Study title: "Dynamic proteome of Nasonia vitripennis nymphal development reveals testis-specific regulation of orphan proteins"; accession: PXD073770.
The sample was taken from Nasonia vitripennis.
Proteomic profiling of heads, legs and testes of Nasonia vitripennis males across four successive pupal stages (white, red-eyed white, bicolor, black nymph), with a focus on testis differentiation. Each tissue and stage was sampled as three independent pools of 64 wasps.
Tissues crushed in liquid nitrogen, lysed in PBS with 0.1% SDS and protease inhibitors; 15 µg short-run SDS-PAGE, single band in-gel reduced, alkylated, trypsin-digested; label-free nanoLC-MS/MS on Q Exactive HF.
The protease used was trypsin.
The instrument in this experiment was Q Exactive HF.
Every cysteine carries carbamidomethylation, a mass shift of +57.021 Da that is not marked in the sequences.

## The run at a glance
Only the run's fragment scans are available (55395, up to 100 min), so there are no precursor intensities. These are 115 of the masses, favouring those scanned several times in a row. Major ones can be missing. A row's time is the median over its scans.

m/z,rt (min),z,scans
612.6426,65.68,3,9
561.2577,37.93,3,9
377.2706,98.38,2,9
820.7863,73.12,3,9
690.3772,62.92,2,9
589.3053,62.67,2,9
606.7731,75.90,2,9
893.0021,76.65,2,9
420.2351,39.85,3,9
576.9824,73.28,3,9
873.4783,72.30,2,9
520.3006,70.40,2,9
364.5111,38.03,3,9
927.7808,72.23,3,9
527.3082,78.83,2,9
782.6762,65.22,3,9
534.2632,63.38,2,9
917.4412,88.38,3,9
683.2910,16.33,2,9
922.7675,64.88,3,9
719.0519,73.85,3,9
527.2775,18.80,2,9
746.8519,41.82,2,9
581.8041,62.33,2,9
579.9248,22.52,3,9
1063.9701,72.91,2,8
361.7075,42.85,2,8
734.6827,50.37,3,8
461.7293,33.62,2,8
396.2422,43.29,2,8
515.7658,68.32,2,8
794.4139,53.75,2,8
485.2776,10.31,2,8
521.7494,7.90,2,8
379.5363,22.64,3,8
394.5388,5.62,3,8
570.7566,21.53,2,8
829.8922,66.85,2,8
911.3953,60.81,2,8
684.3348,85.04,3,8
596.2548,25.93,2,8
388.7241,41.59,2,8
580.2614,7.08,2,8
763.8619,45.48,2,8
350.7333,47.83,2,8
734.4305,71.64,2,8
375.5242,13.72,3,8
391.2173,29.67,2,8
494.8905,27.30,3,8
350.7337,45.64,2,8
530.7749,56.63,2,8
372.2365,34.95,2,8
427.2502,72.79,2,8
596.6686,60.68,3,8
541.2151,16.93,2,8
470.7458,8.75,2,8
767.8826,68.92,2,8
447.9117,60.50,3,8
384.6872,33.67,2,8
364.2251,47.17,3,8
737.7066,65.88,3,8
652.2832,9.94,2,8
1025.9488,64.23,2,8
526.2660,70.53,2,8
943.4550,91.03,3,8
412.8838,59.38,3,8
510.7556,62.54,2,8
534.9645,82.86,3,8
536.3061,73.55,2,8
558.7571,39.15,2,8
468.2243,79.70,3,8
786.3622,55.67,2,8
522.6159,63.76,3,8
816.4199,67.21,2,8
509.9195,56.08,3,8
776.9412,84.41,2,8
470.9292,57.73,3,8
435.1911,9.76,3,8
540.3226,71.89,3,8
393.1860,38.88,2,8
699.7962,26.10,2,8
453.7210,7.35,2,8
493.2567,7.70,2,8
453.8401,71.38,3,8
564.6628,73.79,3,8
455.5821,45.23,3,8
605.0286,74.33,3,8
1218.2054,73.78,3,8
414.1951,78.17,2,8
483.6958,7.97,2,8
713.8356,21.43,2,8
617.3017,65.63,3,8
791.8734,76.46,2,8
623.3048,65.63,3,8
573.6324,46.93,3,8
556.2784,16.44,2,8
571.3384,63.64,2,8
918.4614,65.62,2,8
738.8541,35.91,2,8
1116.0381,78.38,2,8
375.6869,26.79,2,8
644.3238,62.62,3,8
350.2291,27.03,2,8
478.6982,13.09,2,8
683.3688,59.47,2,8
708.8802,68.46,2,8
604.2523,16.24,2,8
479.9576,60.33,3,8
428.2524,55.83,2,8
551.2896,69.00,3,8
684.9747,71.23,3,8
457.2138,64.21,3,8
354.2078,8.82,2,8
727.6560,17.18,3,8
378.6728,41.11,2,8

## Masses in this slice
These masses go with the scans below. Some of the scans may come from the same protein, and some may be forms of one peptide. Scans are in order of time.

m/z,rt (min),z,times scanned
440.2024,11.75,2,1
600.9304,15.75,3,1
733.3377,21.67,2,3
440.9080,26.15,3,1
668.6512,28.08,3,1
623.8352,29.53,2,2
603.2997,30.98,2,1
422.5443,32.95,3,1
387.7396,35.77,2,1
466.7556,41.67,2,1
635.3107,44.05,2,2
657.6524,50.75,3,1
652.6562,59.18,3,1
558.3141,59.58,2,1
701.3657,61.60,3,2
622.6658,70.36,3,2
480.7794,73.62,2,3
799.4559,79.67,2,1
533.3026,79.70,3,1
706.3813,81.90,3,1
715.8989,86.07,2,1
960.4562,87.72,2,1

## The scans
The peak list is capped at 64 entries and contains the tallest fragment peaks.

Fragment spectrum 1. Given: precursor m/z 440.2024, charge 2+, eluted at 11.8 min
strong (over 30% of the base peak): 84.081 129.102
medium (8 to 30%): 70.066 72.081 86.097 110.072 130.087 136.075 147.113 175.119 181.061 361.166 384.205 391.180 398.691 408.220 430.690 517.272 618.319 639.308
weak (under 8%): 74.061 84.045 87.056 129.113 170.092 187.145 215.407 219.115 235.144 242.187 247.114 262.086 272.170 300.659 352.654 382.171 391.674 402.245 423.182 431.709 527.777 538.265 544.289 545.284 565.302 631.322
Assignments:
* 175.119 = y1 +R
* 402.245 = y3 +NL
* 517.272 = y4 +D
* 618.319 = y5 +T
* 262.086 = b2 +NM[+15.9949]
* 300.659 = y5-H2O++
* 87.056 = a1
* 74.061 = immonium T
* 86.097 = immonium L/I
* 129.113 = immonium R
Best hit: NM[+15.9949]TDNLR
Confidence in the match: secure
Alternatives: -
From: Uncharacterized protein (100121819, A0A7M6W5T7)

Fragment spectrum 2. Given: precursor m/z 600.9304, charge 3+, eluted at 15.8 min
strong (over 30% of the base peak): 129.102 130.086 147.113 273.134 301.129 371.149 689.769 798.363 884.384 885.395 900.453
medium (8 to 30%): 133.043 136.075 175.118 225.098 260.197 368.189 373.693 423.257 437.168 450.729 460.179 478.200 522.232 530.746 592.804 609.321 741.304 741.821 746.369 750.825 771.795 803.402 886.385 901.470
Assignments:
* 147.113 = y1 +K
* 260.197 = y2 +I
* 423.257 = y3 +Y
* 609.321 = y5 +AD
* 746.369 = y6 +H
* 373.693 = y6++
* 803.402 = y7 +G
* 900.453 = y8 +P
* 450.729 = y8++
* 530.746 = y9++ +C
* 750.825 = y13++
* 301.129 = b2 +HY
* 371.149 = b6++
* 689.769 = b12++
* 129.102 = y1-H2O
* 130.086 = y1-NH3
* 522.232 = y9-NH3++
* 741.821 = y13-H2O++
* 273.134 = a2
* 225.098 = SH internal
* 478.200 = PGHAD internal
* 133.043 = immonium C(cam)
* 136.075 = immonium Y
Best hit: HYSHTDCPGHADYIK
Confidence in the match: secure
Alternatives: -
From: Elongation factor Tu (100121273, A0A7M7H1V9)

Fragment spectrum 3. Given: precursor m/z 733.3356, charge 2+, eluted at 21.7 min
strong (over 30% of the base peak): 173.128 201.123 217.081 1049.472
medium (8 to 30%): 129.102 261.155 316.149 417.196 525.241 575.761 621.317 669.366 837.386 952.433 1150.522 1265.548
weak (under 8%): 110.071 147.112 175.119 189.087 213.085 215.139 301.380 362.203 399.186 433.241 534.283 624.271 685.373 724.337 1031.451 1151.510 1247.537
Assignments:
* 147.112 = y1 +K
* 261.155 = y2 +N
* 362.203 = y3 +T
* 433.241 = y4 +A
* 534.283 = y5 +T
* 621.317 = y6 +S
* 837.386 = y8 +SE
* 952.433 = y9 +D
* 1049.472 = y10 +P
* 525.241 = y10++
* 1150.522 = y11 +T
* 575.761 = y11++
* 1265.548 = y12 +D
* 201.123 = b2 +SL
* 316.149 = b3 +D
* 417.196 = b4 +T
* 129.102 = y1-H2O
* 1031.451 = y10-H2O
* 1247.537 = y12-H2O
* 624.271 = y12-H2O++
* 399.186 = b4-H2O
* 173.128 = a2
* 724.337 = precursor-H2O++
* 189.087 = ST internal
* 213.085 = PD internal
* 217.081 = DT internal
Best hit: SLDTPDSESTATNK
Confidence in the match: secure
Alternatives: -
From: TraB domain-containing protein (A0A7M7G651)

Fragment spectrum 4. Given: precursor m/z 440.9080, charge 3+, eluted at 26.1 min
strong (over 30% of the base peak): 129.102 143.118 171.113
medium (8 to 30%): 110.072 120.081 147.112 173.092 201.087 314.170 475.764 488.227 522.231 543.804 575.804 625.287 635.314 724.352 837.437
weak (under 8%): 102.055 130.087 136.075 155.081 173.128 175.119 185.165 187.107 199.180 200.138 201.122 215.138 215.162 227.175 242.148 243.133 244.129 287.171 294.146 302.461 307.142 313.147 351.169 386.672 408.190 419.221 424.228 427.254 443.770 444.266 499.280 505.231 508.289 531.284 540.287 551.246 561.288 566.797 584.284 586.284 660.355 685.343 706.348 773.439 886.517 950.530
Assignments:
* 147.112 = y1 +K
* 294.146 = y2 +M[+15.9949]
* 351.169 = y3 +G
* 488.227 = y4 +H
* 625.287 = y5 +H
* 313.147 = y5++
* 724.352 = y6 +V
* 837.437 = y7 +L
* 419.221 = y7++
* 950.530 = y8 +L
* 475.764 = y8++
* 540.287 = y9++ +E
* 575.804 = y10++ +A
* 171.113 = b2 +AV
* 242.148 = b3 +A
* 129.102 = y1-H2O
* 130.087 = y1-NH3
* 287.171 = y3-CH4SO
* 424.228 = y4-CH4SO
* 561.288 = y5-CH4SO
* 660.355 = y6-CH4SO
* 773.439 = y7-CH4SO
* 886.517 = y8-CH4SO
* 508.289 = y9-CH4SO++
* 531.284 = y9-H2O++
* 543.804 = y10-CH4SO++
* 566.797 = y10-H2O++
* 143.118 = a2
* 173.092 = AE-CO internal
* 199.180 = LL-CO internal
* 201.087 = AE internal
* 215.138 = EL-CO internal
* 227.175 = LL internal
* 243.133 = EL internal
* 314.170 = AEL internal
* 427.254 = AELL internal
* 102.055 = immonium E
* 110.072 = immonium H
Best hit: AVAELLVHHGM[+15.9949]K
Confidence in the match: secure
Alternatives: -
From: Uncharacterized protein (100121819, A0A7M6W5T7)
Likely co-fragmented peptide: DKVDQVINTCK (3+, m/z 440.56): b2 244.129, y2 307.142, y3 408.190, y4 522.231, b5 586.284, y5 635.314

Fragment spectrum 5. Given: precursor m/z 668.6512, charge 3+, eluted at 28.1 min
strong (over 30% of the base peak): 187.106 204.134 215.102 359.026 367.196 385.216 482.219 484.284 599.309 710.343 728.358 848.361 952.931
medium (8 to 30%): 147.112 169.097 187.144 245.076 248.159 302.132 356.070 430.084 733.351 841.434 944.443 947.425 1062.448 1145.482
Assignments:
* 147.112 = y1 +K
* 248.159 = y2 +T
* 385.216 = y3 +H
* 484.284 = y4 +V
* 599.309 = y5 +D
* 728.358 = y6 +E
* 841.434 = y7 +I
* 952.931 = y17++
* 215.102 = b2 +VD
* 848.361 = b8
* 947.425 = b9 +V
* 1062.448 = b10 +D
* 710.343 = y6-H2O
* 1145.482 = b11-H2O
* 187.106 = a2
* 245.076 = DE internal
* 302.132 = SDV internal
Best hit: VDESSKSDVDTIEDVHTK
Confidence in the match: secure
Alternatives: -
From: TraB domain-containing protein (A0A7M7G651)

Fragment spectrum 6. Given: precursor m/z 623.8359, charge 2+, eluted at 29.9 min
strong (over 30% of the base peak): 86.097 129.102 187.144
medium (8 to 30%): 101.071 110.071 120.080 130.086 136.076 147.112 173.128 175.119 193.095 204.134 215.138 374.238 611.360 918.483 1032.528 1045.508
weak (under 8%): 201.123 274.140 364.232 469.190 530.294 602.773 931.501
Assignments:
* 147.112 = y1 +K
* 374.238 = y3 +IN
* 918.483 = y8
* 1032.528 = y9 +N
* 215.138 = b2 +TI
* 129.102 = y1-H2O
* 130.086 = y1-NH3
* 187.144 = a2
* 86.097 = immonium L/I
Best hit: TINSNTEIINK
Confidence in the match: probable
Alternatives: -
From: Envelope protein (A0A7M7QDL1)

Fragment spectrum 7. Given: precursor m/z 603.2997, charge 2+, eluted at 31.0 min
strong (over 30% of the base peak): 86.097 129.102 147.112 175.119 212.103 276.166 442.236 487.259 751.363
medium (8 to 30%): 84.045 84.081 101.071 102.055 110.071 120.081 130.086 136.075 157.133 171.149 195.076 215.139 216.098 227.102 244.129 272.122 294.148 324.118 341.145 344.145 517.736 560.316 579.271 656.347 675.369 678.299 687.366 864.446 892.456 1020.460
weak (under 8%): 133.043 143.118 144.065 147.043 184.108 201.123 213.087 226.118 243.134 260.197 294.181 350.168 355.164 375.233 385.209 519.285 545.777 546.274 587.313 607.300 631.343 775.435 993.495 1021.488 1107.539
Assignments:
* 147.112 = y1 +K
* 294.148 = y2 +M[+15.9949]
* 607.300 = y5 +EAI
* 751.363 = y7 +GS
* 864.446 = y8 +I
* 993.495 = y9 +E
* 545.777 = y10++ +P
* 212.103 = b2 +NP
* 341.145 = b3 +E
* 129.102 = y1-H2O
* 130.086 = y1-NH3
* 687.366 = y7-CH4SO
* 195.076 = b2-NH3
* 324.118 = b3-NH3
* 184.108 = a2
* 84.045 = immonium E-H2O
* 84.081 = immonium K-NH3
* 86.097 = immonium L/I
* 102.055 = immonium E
Best hit: NPEIGSEAIM[+15.9949]K at M+1
Confidence in the match: secure
Alternatives: -
From: Elongation factor Tu (100121273, A0A7M7H1V9)

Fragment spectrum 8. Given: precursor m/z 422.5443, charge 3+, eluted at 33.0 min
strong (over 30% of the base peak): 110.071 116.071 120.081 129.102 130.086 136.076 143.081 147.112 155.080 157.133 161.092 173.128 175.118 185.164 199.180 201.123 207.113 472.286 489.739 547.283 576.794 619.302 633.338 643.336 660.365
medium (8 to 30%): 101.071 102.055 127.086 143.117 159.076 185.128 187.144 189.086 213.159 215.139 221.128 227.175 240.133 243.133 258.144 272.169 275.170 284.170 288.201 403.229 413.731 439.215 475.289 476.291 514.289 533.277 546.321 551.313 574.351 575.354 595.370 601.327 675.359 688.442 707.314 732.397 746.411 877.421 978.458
Assignments:
* 147.112 = y1 +K
* 284.170 = y2 +H
* 707.314 = y5 +EM[+15.9949]F
* 877.421 = y7 +GI
* 439.215 = y7++
* 978.458 = y8 +T
* 489.739 = y8++
* 189.086 = b2 +ST
* 129.102 = y1-H2O
* 130.086 = y1-NH3
* 161.092 = a2
* 240.133 = VTG-H2O internal
* 258.144 = VTG internal
* 102.055 = immonium E
* 110.071 = immonium H
* 120.081 = immonium F
Best hit: STVTGIEM[+15.9949]FHK
Confidence in the match: secure
Alternatives: -
From: Elongation factor Tu (100121273, A0A7M7H1V9)

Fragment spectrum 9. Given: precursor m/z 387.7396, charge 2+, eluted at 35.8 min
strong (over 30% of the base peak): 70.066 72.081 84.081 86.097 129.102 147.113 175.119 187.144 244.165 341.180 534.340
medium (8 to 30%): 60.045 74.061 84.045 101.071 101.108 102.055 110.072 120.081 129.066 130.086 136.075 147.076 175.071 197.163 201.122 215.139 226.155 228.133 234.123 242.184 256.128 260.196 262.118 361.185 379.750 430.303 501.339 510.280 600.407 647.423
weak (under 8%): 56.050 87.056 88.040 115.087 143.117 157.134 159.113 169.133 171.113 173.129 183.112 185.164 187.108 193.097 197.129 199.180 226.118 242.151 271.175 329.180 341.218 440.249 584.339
Assignments:
* 147.113 = y1 +K
* 260.196 = y2 +I
* 430.303 = y4 +GL
* 501.339 = y5 +A
* 600.407 = y6 +V
* 175.071 = b2 +SS
* 129.102 = y1-H2O
* 130.086 = y1-NH3
* 242.184 = y2-H2O
* 256.128 = b3-H2O
* 60.045 = a1
* 147.076 = a2
* 228.133 = VAG internal
* 242.151 = AGL internal
* 341.218 = VAGL internal
* 72.081 = immonium V
* 84.081 = immonium K-NH3
* 86.097 = immonium L/I
* 101.108 = immonium K
Best hit: SSVAGLIK
Confidence in the match: secure
Alternatives: -
From: TraB domain-containing protein (A0A7M7G651)

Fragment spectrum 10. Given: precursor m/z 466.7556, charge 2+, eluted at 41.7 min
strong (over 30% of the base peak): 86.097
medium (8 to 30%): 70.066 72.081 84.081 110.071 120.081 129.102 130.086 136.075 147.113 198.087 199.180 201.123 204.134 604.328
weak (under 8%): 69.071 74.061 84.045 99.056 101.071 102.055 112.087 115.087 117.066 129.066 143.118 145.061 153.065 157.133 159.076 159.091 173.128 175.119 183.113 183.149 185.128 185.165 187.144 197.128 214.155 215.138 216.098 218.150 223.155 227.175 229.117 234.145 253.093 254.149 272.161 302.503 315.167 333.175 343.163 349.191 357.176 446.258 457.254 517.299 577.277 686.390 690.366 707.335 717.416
Assignments:
* 147.113 = y1 +K
* 204.134 = y2 +G
* 333.175 = y3 +E
* 446.258 = y4 +L
* 517.299 = y5 +A
* 604.328 = y6 +S
* 717.416 = y7 +L
* 145.061 = b2 +GS
* 216.098 = b3 +A
* 129.102 = y1-H2O
* 130.086 = y1-NH3
* 315.167 = y3-H2O
* 198.087 = b3-H2O
* 117.066 = a2
* 157.133 = AL-CO internal
* 159.076 = SA internal
* 173.128 = LS-CO internal
* 183.113 = LS-H2O internal
* 185.128 = AL internal
* 201.123 = LS internal
* 254.149 = SAL-H2O internal
* 272.161 = SAL internal
* 84.045 = immonium E-H2O
* 84.081 = immonium K-NH3
* 86.097 = immonium L/I
* 102.055 = immonium E
Best hit: GSALSALEGK
Confidence in the match: secure
Alternatives: -
From: Elongation factor Tu (100121273, A0A7M7H1V9)

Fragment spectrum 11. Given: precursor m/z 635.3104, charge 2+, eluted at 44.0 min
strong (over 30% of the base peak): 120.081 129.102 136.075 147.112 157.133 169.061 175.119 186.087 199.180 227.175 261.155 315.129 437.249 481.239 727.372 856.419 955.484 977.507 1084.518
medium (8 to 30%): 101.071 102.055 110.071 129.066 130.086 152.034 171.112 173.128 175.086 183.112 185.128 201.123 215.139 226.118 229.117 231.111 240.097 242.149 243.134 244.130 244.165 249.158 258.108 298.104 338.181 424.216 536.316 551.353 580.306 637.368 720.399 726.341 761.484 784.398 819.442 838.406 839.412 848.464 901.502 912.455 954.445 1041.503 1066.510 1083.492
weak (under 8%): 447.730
Assignments:
* 147.112 = y1 +K
* 261.155 = y2 +N
* 424.216 = y3 +Y
* 481.239 = y4 +G
* 580.306 = y5 +V
* 727.372 = y6 +F
* 856.419 = y7 +E
* 955.484 = y8 +V
* 1084.518 = y9 +E
* 186.087 = b2 +GQ
* 315.129 = b3 +E
* 129.102 = y1-H2O
* 130.086 = y1-NH3
* 244.130 = y2-NH3
* 838.406 = y7-H2O
* 1066.510 = y9-H2O
* 169.061 = b2-NH3
* 298.104 = b3-NH3
* 201.123 = EV-CO internal
* 229.117 = EV internal
* 240.097 = QE-H2O internal
* 258.108 = QE internal
* 101.071 = immonium Q
* 102.055 = immonium E
* 120.081 = immonium F
* 136.075 = immonium Y
Best hit: GQEVEFVGYNK
Confidence in the match: secure
Alternatives: -
From: Elongation factor Tu (100121273, A0A7M7H1V9)
Likely co-fragmented peptide: ILEQM[+15.9949]TVVYR (2+, m/z 634.34): y1 175.119, b2 227.175, y2 338.181, y3 437.249, y4 536.316, y5 637.368, y6 784.398, y7 912.455, y8 1041.503

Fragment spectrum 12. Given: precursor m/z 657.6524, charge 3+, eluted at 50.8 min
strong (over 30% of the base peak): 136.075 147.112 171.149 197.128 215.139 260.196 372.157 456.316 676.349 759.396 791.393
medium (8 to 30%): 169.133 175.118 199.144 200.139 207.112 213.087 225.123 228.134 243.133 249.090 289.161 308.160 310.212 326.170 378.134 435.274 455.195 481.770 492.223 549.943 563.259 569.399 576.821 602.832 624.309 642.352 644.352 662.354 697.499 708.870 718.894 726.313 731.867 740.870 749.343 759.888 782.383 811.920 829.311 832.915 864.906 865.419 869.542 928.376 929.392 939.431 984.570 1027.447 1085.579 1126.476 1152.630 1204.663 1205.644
Assignments:
* 147.112 = y1 +K
* 260.196 = y2 +I
* 456.316 = y4 +PV
* 569.399 = y5 +I
* 697.499 = y6 +K
* 869.542 = y8 +GD
* 435.274 = y8++
* 984.570 = y9 +D
* 1204.663 = y11 +GY
* 602.832 = y11++
* 676.349 = y12++ +M[+15.9949]
* 740.870 = y13++ +E
* 791.393 = y14++ +T
* 864.906 = y15++ +M[+15.9949]
* 243.133 = b2 +EL
* 644.352 = y12-CH4SO++
* 708.870 = y13-CH4SO++
* 731.867 = y13-H2O++
* 759.396 = y14-CH4SO++
* 782.383 = y14-H2O++
* 832.915 = y15-CH4SO++
* 225.123 = b2-H2O
* 326.170 = b3-CH4SO
* 372.157 = b3-H2O
* 215.139 = a2
* 169.133 = PV-CO internal
* 197.128 = PV internal
* 249.090 = M[+15.9949]T internal
* 310.212 = IPV internal
* 378.134 = M[+15.9949]TE internal
* 136.075 = immonium Y
Best hit: ELM[+15.9949]TEM[+15.9949]GYDGDKIPVIK
Confidence in the match: secure
Alternatives: -
From: Elongation factor Tu (100121273, A0A7M7H1V9)

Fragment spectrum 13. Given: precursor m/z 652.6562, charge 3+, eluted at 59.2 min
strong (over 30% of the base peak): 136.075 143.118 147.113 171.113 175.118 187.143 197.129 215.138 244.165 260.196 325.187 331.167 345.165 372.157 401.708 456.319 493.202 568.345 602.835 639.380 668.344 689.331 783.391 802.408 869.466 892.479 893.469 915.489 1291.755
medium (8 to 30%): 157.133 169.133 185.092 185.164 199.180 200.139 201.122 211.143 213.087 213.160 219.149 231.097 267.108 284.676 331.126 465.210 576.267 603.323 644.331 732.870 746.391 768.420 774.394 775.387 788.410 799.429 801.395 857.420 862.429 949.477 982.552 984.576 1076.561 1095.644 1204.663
Assignments:
* 147.113 = y1 +K
* 260.196 = y2 +I
* 456.319 = y4 +PV
* 984.576 = y9
* 1204.663 = y11 +GY
* 602.835 = y11++
* 668.344 = y12++ +M
* 732.870 = y13++ +E
* 783.391 = y14++ +T
* 774.394 = y14-H2O++
* 372.157 = b3-H2O
* 215.138 = a2
* 136.075 = immonium Y
Best hit: ELM[+15.9949]TEMGYDGDKIPVIK at M+1
Confidence in the match: secure
Alternatives: -
From: Elongation factor Tu (100121273, A0A7M7H1V9)

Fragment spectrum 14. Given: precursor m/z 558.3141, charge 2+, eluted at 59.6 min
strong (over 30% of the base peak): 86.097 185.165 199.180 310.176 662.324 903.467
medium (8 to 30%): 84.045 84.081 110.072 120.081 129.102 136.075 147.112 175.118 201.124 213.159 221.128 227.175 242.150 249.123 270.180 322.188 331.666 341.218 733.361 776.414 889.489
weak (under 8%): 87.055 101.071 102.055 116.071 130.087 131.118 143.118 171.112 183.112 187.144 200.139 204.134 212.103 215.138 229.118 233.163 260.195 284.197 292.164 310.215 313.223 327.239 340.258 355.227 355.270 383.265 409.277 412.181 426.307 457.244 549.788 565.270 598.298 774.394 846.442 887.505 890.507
Assignments:
* 175.118 = y1 +R
* 322.188 = y2 +F
* 565.270 = y5 +GGE
* 662.324 = y6 +P
* 331.666 = y6++
* 733.361 = y7 +A
* 846.442 = y8 +L
* 903.467 = y9 +G
* 213.159 = b2 +VL
* 270.180 = b3 +G
* 383.265 = b4 +L
* 185.165 = a2
* 355.270 = a4
* 143.118 = LG-CO internal
* 171.112 = LG internal
* 212.103 = PGG internal
* 242.150 = GLA internal
* 284.197 = LGL internal
* 84.045 = immonium E-H2O
* 86.097 = immonium L/I
* 102.055 = immonium E
* 120.081 = immonium F
Best hit: VLGLAPGGEFR
Confidence in the match: secure
Alternatives: -
From: TraB domain-containing protein (A0A7M7G651)

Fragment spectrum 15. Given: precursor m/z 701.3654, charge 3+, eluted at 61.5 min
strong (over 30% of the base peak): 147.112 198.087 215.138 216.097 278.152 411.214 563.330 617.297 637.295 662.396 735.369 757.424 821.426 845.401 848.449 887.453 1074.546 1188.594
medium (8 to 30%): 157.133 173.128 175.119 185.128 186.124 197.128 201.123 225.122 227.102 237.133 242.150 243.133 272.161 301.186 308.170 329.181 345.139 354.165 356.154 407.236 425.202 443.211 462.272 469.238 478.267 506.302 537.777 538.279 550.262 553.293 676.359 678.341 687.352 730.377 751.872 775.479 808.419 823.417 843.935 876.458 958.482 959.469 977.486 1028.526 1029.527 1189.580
Assignments:
* 147.112 = y1 +K
* 278.152 = y2 +M
* 462.272 = y4 +AI
* 678.341 = y6 +SE
* 735.369 = y7 +G
* 848.449 = y8 +I
* 977.486 = y9 +E
* 1074.546 = y10 +P
* 537.777 = y10++
* 1188.594 = y11 +N
* 687.352 = y13++ +GK
* 751.872 = y14++ +E
* 808.419 = y15++ +L
* 843.935 = y16++ +A
* 887.453 = y17++ +S
* 216.097 = b3 +GSA
* 329.181 = b4 +L
* 1028.526 = b11
* 198.087 = b3-H2O
* 469.238 = b6-H2O
* 301.186 = a4
* 157.133 = AL-CO internal
* 173.128 = LS-CO internal
* 185.128 = AL internal
* 186.124 = GK internal
* 201.123 = LS internal
* 215.138 = LE-CO internal
* 225.122 = LE-H2O internal
* 227.102 = PE internal
* 243.133 = LE internal
* 272.161 = SAL internal
* 345.139 = GSEA internal
* 538.279 = y10++ iso1
* 1029.527 = b11 iso1
Best hit: GSALSALEGKNPEIGSEAIMK
Confidence in the match: secure
Alternatives: -
From: Elongation factor Tu (100121273, A0A7M7H1V9)
Likely co-fragmented peptide: VHAVVGVLGDDTDPM[+15.9949]VTVMK (3+, m/z 700.36): b2 237.133, b3 308.170, b4 407.236, y4 478.267, b6 563.330, b7 662.396, b8 775.479, y7 821.426

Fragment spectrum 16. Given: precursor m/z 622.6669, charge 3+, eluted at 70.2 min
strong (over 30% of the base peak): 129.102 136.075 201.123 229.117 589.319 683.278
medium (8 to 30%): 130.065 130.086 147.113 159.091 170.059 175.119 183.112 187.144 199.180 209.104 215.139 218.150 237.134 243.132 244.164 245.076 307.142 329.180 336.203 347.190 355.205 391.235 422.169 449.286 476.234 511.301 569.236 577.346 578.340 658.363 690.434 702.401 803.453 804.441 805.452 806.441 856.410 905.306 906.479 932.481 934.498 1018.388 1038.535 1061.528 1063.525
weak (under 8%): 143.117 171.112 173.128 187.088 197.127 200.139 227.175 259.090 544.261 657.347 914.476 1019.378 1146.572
Assignments:
* 147.113 = y1 +K
* 218.150 = y2 +A
* 347.190 = y3 +E
* 476.234 = y4 +E
* 589.319 = y5 +L
* 702.401 = y6 +I
* 803.453 = y7 +T
* 932.481 = y8 +E
* 1061.528 = y9 +E
* 237.134 = b2 +VH
* 336.203 = b3 +V
* 449.286 = b4 +L
* 577.346 = b5 +Q
* 690.434 = b6 +L
* 805.452 = b7 +D
* 934.498 = b8 +E
* 1063.525 = b9 +E
* 129.102 = y1-H2O
* 130.086 = y1-NH3
* 200.139 = y2-H2O
* 201.123 = y2-NH3
* 329.180 = y3-H2O
* 914.476 = y8-H2O
* 806.441 = y14-H2O++
* 1146.572 = b10-H2O
* 187.144 = TI-CO internal
* 197.127 = TI-H2O internal
* 199.180 = IL-CO internal
* 215.139 = TI internal
* 227.175 = IL internal
* 229.117 = LD internal
* 243.132 = LE internal
* 245.076 = DE internal
* 259.090 = EE internal
Best hit: VHVLQLDEETILEEAK
Confidence in the match: secure
Alternatives: -
From: TraB domain-containing protein (A0A7M7G651)

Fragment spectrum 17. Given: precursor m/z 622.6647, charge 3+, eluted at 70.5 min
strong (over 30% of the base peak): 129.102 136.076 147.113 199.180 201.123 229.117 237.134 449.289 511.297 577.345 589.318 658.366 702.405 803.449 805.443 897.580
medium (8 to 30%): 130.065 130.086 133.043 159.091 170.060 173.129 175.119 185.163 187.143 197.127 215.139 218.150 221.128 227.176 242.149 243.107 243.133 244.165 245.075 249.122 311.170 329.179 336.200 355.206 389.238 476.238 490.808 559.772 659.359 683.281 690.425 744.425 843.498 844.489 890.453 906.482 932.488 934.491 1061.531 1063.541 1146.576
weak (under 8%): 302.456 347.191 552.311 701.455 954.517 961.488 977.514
Same precursor as scan 16 and at about the same time. Shared peaks include scan 16's y2, y3, y4, y5, y6, y7, y8 and y9.
Assignments:
* 147.113 = y1 +K
* 218.150 = y2 +A
* 347.191 = y3 +E
* 476.238 = y4 +E
* 589.318 = y5 +L
* 702.405 = y6 +I
* 803.449 = y7 +T
* 932.488 = y8 +E
* 1061.531 = y9 +E
* 237.134 = b2 +VH
* 336.200 = b3 +V
* 449.289 = b4 +L
* 577.345 = b5 +Q
* 690.425 = b6 +L
* 805.443 = b7 +D
* 934.491 = b8 +E
* 1063.541 = b9 +E
* 129.102 = y1-H2O
* 130.086 = y1-NH3
* 201.123 = y2-NH3
* 329.179 = y3-H2O
* 1146.576 = b10-H2O
* 187.143 = TI-CO internal
* 197.127 = TI-H2O internal
* 199.180 = IL-CO internal
* 215.139 = TI internal
* 227.176 = IL internal
* 229.117 = LD internal
* 242.149 = LQ internal
* 243.133 = LE internal
* 245.075 = DE internal
Best hit: VHVLQLDEETILEEAK
Confidence in the match: secure
Alternatives: -
From: TraB domain-containing protein (A0A7M7G651)

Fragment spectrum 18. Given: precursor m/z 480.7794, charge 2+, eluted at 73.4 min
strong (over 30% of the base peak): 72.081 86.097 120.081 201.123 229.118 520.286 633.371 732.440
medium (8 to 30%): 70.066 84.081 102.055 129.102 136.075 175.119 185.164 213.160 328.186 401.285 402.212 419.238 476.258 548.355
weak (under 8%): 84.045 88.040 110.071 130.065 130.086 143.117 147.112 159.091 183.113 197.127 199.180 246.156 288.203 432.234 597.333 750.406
Assignments:
* 175.119 = y1 +R
* 419.238 = y3 +PF
* 520.286 = y4 +T
* 633.371 = y5 +I
* 732.440 = y6 +V
* 229.118 = b2 +DL
* 328.186 = b3 +V
* 402.212 = y3-NH3
* 88.040 = a1
* 201.123 = a2
* 185.164 = LV-CO internal
* 213.160 = LV internal
* 70.066 = immonium P
* 72.081 = immonium V
* 86.097 = immonium L/I
* 120.081 = immonium F
Best hit: DLVITPFR
Confidence in the match: secure
Alternatives: -
From: Uncharacterized protein (100121819, A0A7M6W5T7)

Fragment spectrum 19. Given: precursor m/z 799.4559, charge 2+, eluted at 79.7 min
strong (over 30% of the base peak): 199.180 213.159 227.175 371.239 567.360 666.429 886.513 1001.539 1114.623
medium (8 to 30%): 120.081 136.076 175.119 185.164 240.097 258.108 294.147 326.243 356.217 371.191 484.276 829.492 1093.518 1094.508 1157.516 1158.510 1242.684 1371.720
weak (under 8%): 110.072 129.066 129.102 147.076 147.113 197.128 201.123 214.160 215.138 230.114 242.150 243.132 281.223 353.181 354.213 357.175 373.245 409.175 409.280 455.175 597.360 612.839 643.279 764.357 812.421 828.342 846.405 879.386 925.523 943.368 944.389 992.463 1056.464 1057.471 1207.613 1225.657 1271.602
Assignments:
* 175.119 = y1 +R
* 371.239 = y3 +PV
* 567.360 = y5 +PV
* 666.429 = y6 +V
* 829.492 = y7 +Y
* 886.513 = y8 +G
* 1001.539 = y9 +D
* 1114.623 = y10 +I
* 1242.684 = y11 +Q
* 1371.720 = y12 +E
* 227.175 = b2 +LL
* 356.217 = b3 +E
* 484.276 = b4 +Q
* 597.360 = b5 +I
* 354.213 = y3-NH3
* 1225.657 = y11-NH3
* 612.839 = y11-H2O++
* 199.180 = a2
* 197.128 = VP internal
* 215.138 = LE-CO internal
* 230.114 = EQ-CO internal
* 240.097 = EQ-H2O internal
* 242.150 = QI internal
* 243.132 = LE internal
* 258.108 = EQ internal
* 353.181 = LEQ-H2O internal
* 357.175 = QID internal
* 371.191 = LEQ internal
* 136.076 = immonium Y
Best hit: LLEQIDGYVPVPVR
Confidence in the match: probable
Alternatives: -
From: Elongation factor Tu (100121273, A0A7M7H1V9)

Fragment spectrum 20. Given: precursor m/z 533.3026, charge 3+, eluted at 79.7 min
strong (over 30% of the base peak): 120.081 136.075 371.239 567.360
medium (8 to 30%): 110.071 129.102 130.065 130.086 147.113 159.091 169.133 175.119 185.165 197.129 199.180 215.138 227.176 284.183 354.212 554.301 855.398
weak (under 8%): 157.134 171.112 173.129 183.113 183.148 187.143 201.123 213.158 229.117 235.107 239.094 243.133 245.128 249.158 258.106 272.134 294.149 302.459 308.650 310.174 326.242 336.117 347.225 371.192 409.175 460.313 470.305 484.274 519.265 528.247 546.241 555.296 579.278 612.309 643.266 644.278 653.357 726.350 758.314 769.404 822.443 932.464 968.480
The same neutral mass as scan 19, in a different charge state and at about the same time. Recurring here: scan 19's b2, b4, y1, y3 and y5.
Assignments:
* 175.119 = y1 +R
* 371.239 = y3 +PV
* 470.305 = y4 +V
* 567.360 = y5 +P
* 284.183 = y5++
* 227.176 = b2 +LL
* 484.274 = b4 +EQ
* 769.404 = b7 +IDG
* 932.464 = b8 +Y
* 354.212 = y3-NH3
* 199.180 = a2
* 169.133 = VP-CO internal
* 197.129 = VP internal
* 201.123 = ID-CO internal
* 215.138 = LE-CO internal
* 229.117 = ID internal
* 243.133 = LE internal
* 258.106 = EQ internal
* 336.117 = DGY internal
* 371.192 = LEQ internal
* 136.075 = immonium Y
Best hit: LLEQIDGYVPVPVR
Confidence in the match: secure
Alternatives: -
From: Elongation factor Tu (100121273, A0A7M7H1V9)

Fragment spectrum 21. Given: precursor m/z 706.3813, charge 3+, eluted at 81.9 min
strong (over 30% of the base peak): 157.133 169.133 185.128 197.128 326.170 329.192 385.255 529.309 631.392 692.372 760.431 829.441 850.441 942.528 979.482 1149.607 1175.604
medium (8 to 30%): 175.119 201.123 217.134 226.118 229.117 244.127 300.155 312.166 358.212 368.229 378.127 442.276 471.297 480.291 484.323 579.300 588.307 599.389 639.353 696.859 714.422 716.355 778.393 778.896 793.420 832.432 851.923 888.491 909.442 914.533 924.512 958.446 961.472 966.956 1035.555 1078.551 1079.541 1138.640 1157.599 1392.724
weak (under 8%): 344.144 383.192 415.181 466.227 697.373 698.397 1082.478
Assignments:
* 175.119 = y1 +R
* 329.192 = y3 +PG
* 442.276 = y4 +I
* 529.309 = y5 +S
* 692.372 = y6 +Y
* 793.420 = y7 +T
* 850.441 = y8 +G
* 979.482 = y9 +E
* 1078.551 = y10 +V
* 1175.604 = y11 +P
* 588.307 = y11++
* 229.117 = b2 +DL
* 344.144 = b3 +D
* 716.355 = b6 +KPF
* 829.441 = b7 +L
* 942.528 = b8 +L
* 1138.640 = b10 +PV
* 312.166 = y3-NH3
* 832.432 = y8-H2O
* 961.472 = y9-H2O
* 1157.599 = y11-H2O
* 579.300 = y11-H2O++
* 924.512 = b8-H2O
* 201.123 = a2
* 914.533 = a8
* 169.133 = PV-CO internal
* 197.128 = PV internal
* 244.127 = DK internal
* 326.170 = PVE internal
* 358.212 = PFL internal
* 383.192 = PVEG internal
* 471.297 = PFLL internal
Best hit: DLDKPFLLPVEGTYSIPGR
Confidence in the match: secure
Alternatives: -
From: Elongation factor Tu (100121273, A0A7M7H1V9)
Likely co-fragmented peptide: ALDDFYDKNFQEFVPLR (3+, m/z 706.35): b2 185.128, b3 300.155, y3 385.255, b4 415.181, y4 484.323, y5 631.392, y6 760.431, y7 888.491, y8 1035.555, b9 1082.478, y9 1149.607, y11 1392.724

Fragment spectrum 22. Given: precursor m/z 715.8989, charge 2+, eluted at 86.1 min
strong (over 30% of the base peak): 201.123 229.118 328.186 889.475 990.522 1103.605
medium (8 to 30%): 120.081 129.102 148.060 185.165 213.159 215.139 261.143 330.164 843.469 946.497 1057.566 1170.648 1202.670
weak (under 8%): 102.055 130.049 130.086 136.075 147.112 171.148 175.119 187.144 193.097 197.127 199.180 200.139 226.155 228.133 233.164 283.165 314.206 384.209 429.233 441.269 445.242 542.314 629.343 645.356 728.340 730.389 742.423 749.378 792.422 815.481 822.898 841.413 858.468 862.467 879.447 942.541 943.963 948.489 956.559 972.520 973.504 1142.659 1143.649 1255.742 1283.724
Relative to scan 18, this peptide measures about 470.24 Da heavier. The peaks in common include scan 18's b2 and b3. Shifted by that mass: scan 18's y1 to 645.356 (y5 here), y3 to 889.475 (y7 here), y4 to 990.522 (y8 here), y5 to 1103.605 (y9 here), y6 to 1202.670 (y10 here).
Assignments:
* 148.060 = y1 +E
* 261.143 = y2 +I
* 645.356 = y5 +RDI
* 792.422 = y6 +F
* 889.475 = y7 +P
* 445.242 = y7++
* 990.522 = y8 +T
* 1103.605 = y9 +I
* 1202.670 = y10 +V
* 229.118 = b2 +DL
* 328.186 = b3 +V
* 441.269 = b4 +I
* 542.314 = b5 +T
* 942.541 = b8 +PFR
* 1057.566 = b9 +D
* 1170.648 = b10 +I
* 1283.724 = b11 +I
* 130.049 = y1-H2O
* 972.520 = y8-H2O
* 973.504 = y8-NH3
* 201.123 = a2
* 1142.659 = a10
* 1255.742 = a11
* 185.165 = LV-CO internal
* 187.144 = IT-CO internal
* 197.127 = IT-H2O internal
* 213.159 = LV internal
* 215.139 = IT internal
* 314.206 = VIT internal
* 629.343 = PFRDI internal
* 742.423 = PFRDII internal
* 102.055 = immonium E
* 120.081 = immonium F
Best hit: DLVITPFRDIIE
Confidence in the match: secure
Alternatives: -
From: Uncharacterized protein (100121819, A0A7M6W5T7)

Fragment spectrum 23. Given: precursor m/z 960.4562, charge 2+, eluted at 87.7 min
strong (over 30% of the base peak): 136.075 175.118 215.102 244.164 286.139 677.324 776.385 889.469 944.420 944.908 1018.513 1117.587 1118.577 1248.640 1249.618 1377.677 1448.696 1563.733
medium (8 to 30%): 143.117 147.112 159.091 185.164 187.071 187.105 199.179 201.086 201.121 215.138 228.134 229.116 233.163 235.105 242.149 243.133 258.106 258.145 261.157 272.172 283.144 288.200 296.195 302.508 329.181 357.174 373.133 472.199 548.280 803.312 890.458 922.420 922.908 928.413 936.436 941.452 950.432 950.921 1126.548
Assignments:
* 175.118 = y1 +R
* 288.200 = y2 +I
* 548.280 = y4 +ME
* 677.324 = y5 +E
* 776.385 = y6 +V
* 889.469 = y7 +L
* 1018.513 = y8 +E
* 1117.587 = y9 +V
* 1248.640 = y10 +M
* 1377.677 = y11 +E
* 1448.696 = y12 +A
* 1563.733 = y13 +D
* 215.102 = b2 +VD
* 286.139 = b3 +A
* 357.174 = b4 +A
* 472.199 = b5 +D
* 803.312 = b8 +AEM
* 187.105 = a2
* 258.145 = a3
* 329.181 = a4
* 187.071 = DA internal
* 201.086 = AE internal
* 201.121 = VE-CO internal
* 215.138 = EL-CO internal
* 229.116 = VE internal
* 243.133 = EL internal
* 258.106 = DAA internal
* 373.133 = DAAD internal
Best hit: VDAADAEMVELVEMEIR
Confidence in the match: secure
Alternatives: -
From: Elongation factor Tu (100121273, A0A7M7H1V9)

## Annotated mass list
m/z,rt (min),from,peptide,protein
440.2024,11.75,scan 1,NM[+15.9949]TDNLR,Uncharacterized protein (A0A7M6W5T7)
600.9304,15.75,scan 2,HYSHTDCPGHADYIK,Elongation factor Tu (A0A7M7H1V9)
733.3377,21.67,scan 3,SLDTPDSESTATNK,TraB domain-containing protein (A0A7M7G651)
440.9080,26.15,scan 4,AVAELLVHHGM[+15.9949]K,Uncharacterized protein (A0A7M6W5T7)
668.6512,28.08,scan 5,VDESSKSDVDTIEDVHTK,TraB domain-containing protein (A0A7M7G651)
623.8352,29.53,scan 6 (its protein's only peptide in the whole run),TINSNTEIINK,Envelope protein (A0A7M7QDL1) (rests on one peptide)
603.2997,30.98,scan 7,NPEIGSEAIM[+15.9949]K at M+1,Elongation factor Tu (A0A7M7H1V9)
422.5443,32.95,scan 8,STVTGIEM[+15.9949]FHK,Elongation factor Tu (A0A7M7H1V9)
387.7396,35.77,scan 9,SSVAGLIK,TraB domain-containing protein (A0A7M7G651)
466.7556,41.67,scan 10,GSALSALEGK,Elongation factor Tu (A0A7M7H1V9)
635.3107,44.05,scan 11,GQEVEFVGYNK,Elongation factor Tu (A0A7M7H1V9)
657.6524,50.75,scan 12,ELM[+15.9949]TEM[+15.9949]GYDGDKIPVIK,Elongation factor Tu (A0A7M7H1V9)
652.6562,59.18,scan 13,ELM[+15.9949]TEMGYDGDKIPVIK at M+1,Elongation factor Tu (A0A7M7H1V9)
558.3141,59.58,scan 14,VLGLAPGGEFR,TraB domain-containing protein (A0A7M7G651)
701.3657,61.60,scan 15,GSALSALEGKNPEIGSEAIMK,Elongation factor Tu (A0A7M7H1V9)
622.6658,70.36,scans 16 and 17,VHVLQLDEETILEEAK,TraB domain-containing protein (A0A7M7G651)
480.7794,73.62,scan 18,DLVITPFR,Uncharacterized protein (A0A7M6W5T7)
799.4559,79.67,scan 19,LLEQIDGYVPVPVR,Elongation factor Tu (A0A7M7H1V9)
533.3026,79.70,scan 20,LLEQIDGYVPVPVR,Elongation factor Tu (A0A7M7H1V9)
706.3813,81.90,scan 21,DLDKPFLLPVEGTYSIPGR,Elongation factor Tu (A0A7M7H1V9)
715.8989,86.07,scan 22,DLVITPFRDIIE,Uncharacterized protein (A0A7M6W5T7)
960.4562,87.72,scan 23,VDAADAEMVELVEMEIR,Elongation factor Tu (A0A7M7H1V9)

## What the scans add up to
- Scans 1, 4, 18 and 22: 4 peptides of Uncharacterized protein (100121819, A0A7M6W5T7). These scans cover residues 21-32, 170-176 and 236-247 of its 247 residues.
- Scans 2, 7, 8, 10, 11, 12, 13, 15, 19, 20, 21 and 23: 10 peptides of Elongation factor Tu (100121273, A0A7M7H1V9). These scans cover residues 127-141, 189-276, 292-302 and 306-316 of its 472 residues.
- Scans 3, 5, 9, 14, 16 and 17: 5 peptides of TraB domain-containing protein (A0A7M7G651). These scans cover residues 57-74, 77-90, 184-199, 234-244 and 431-438 of its 450 residues.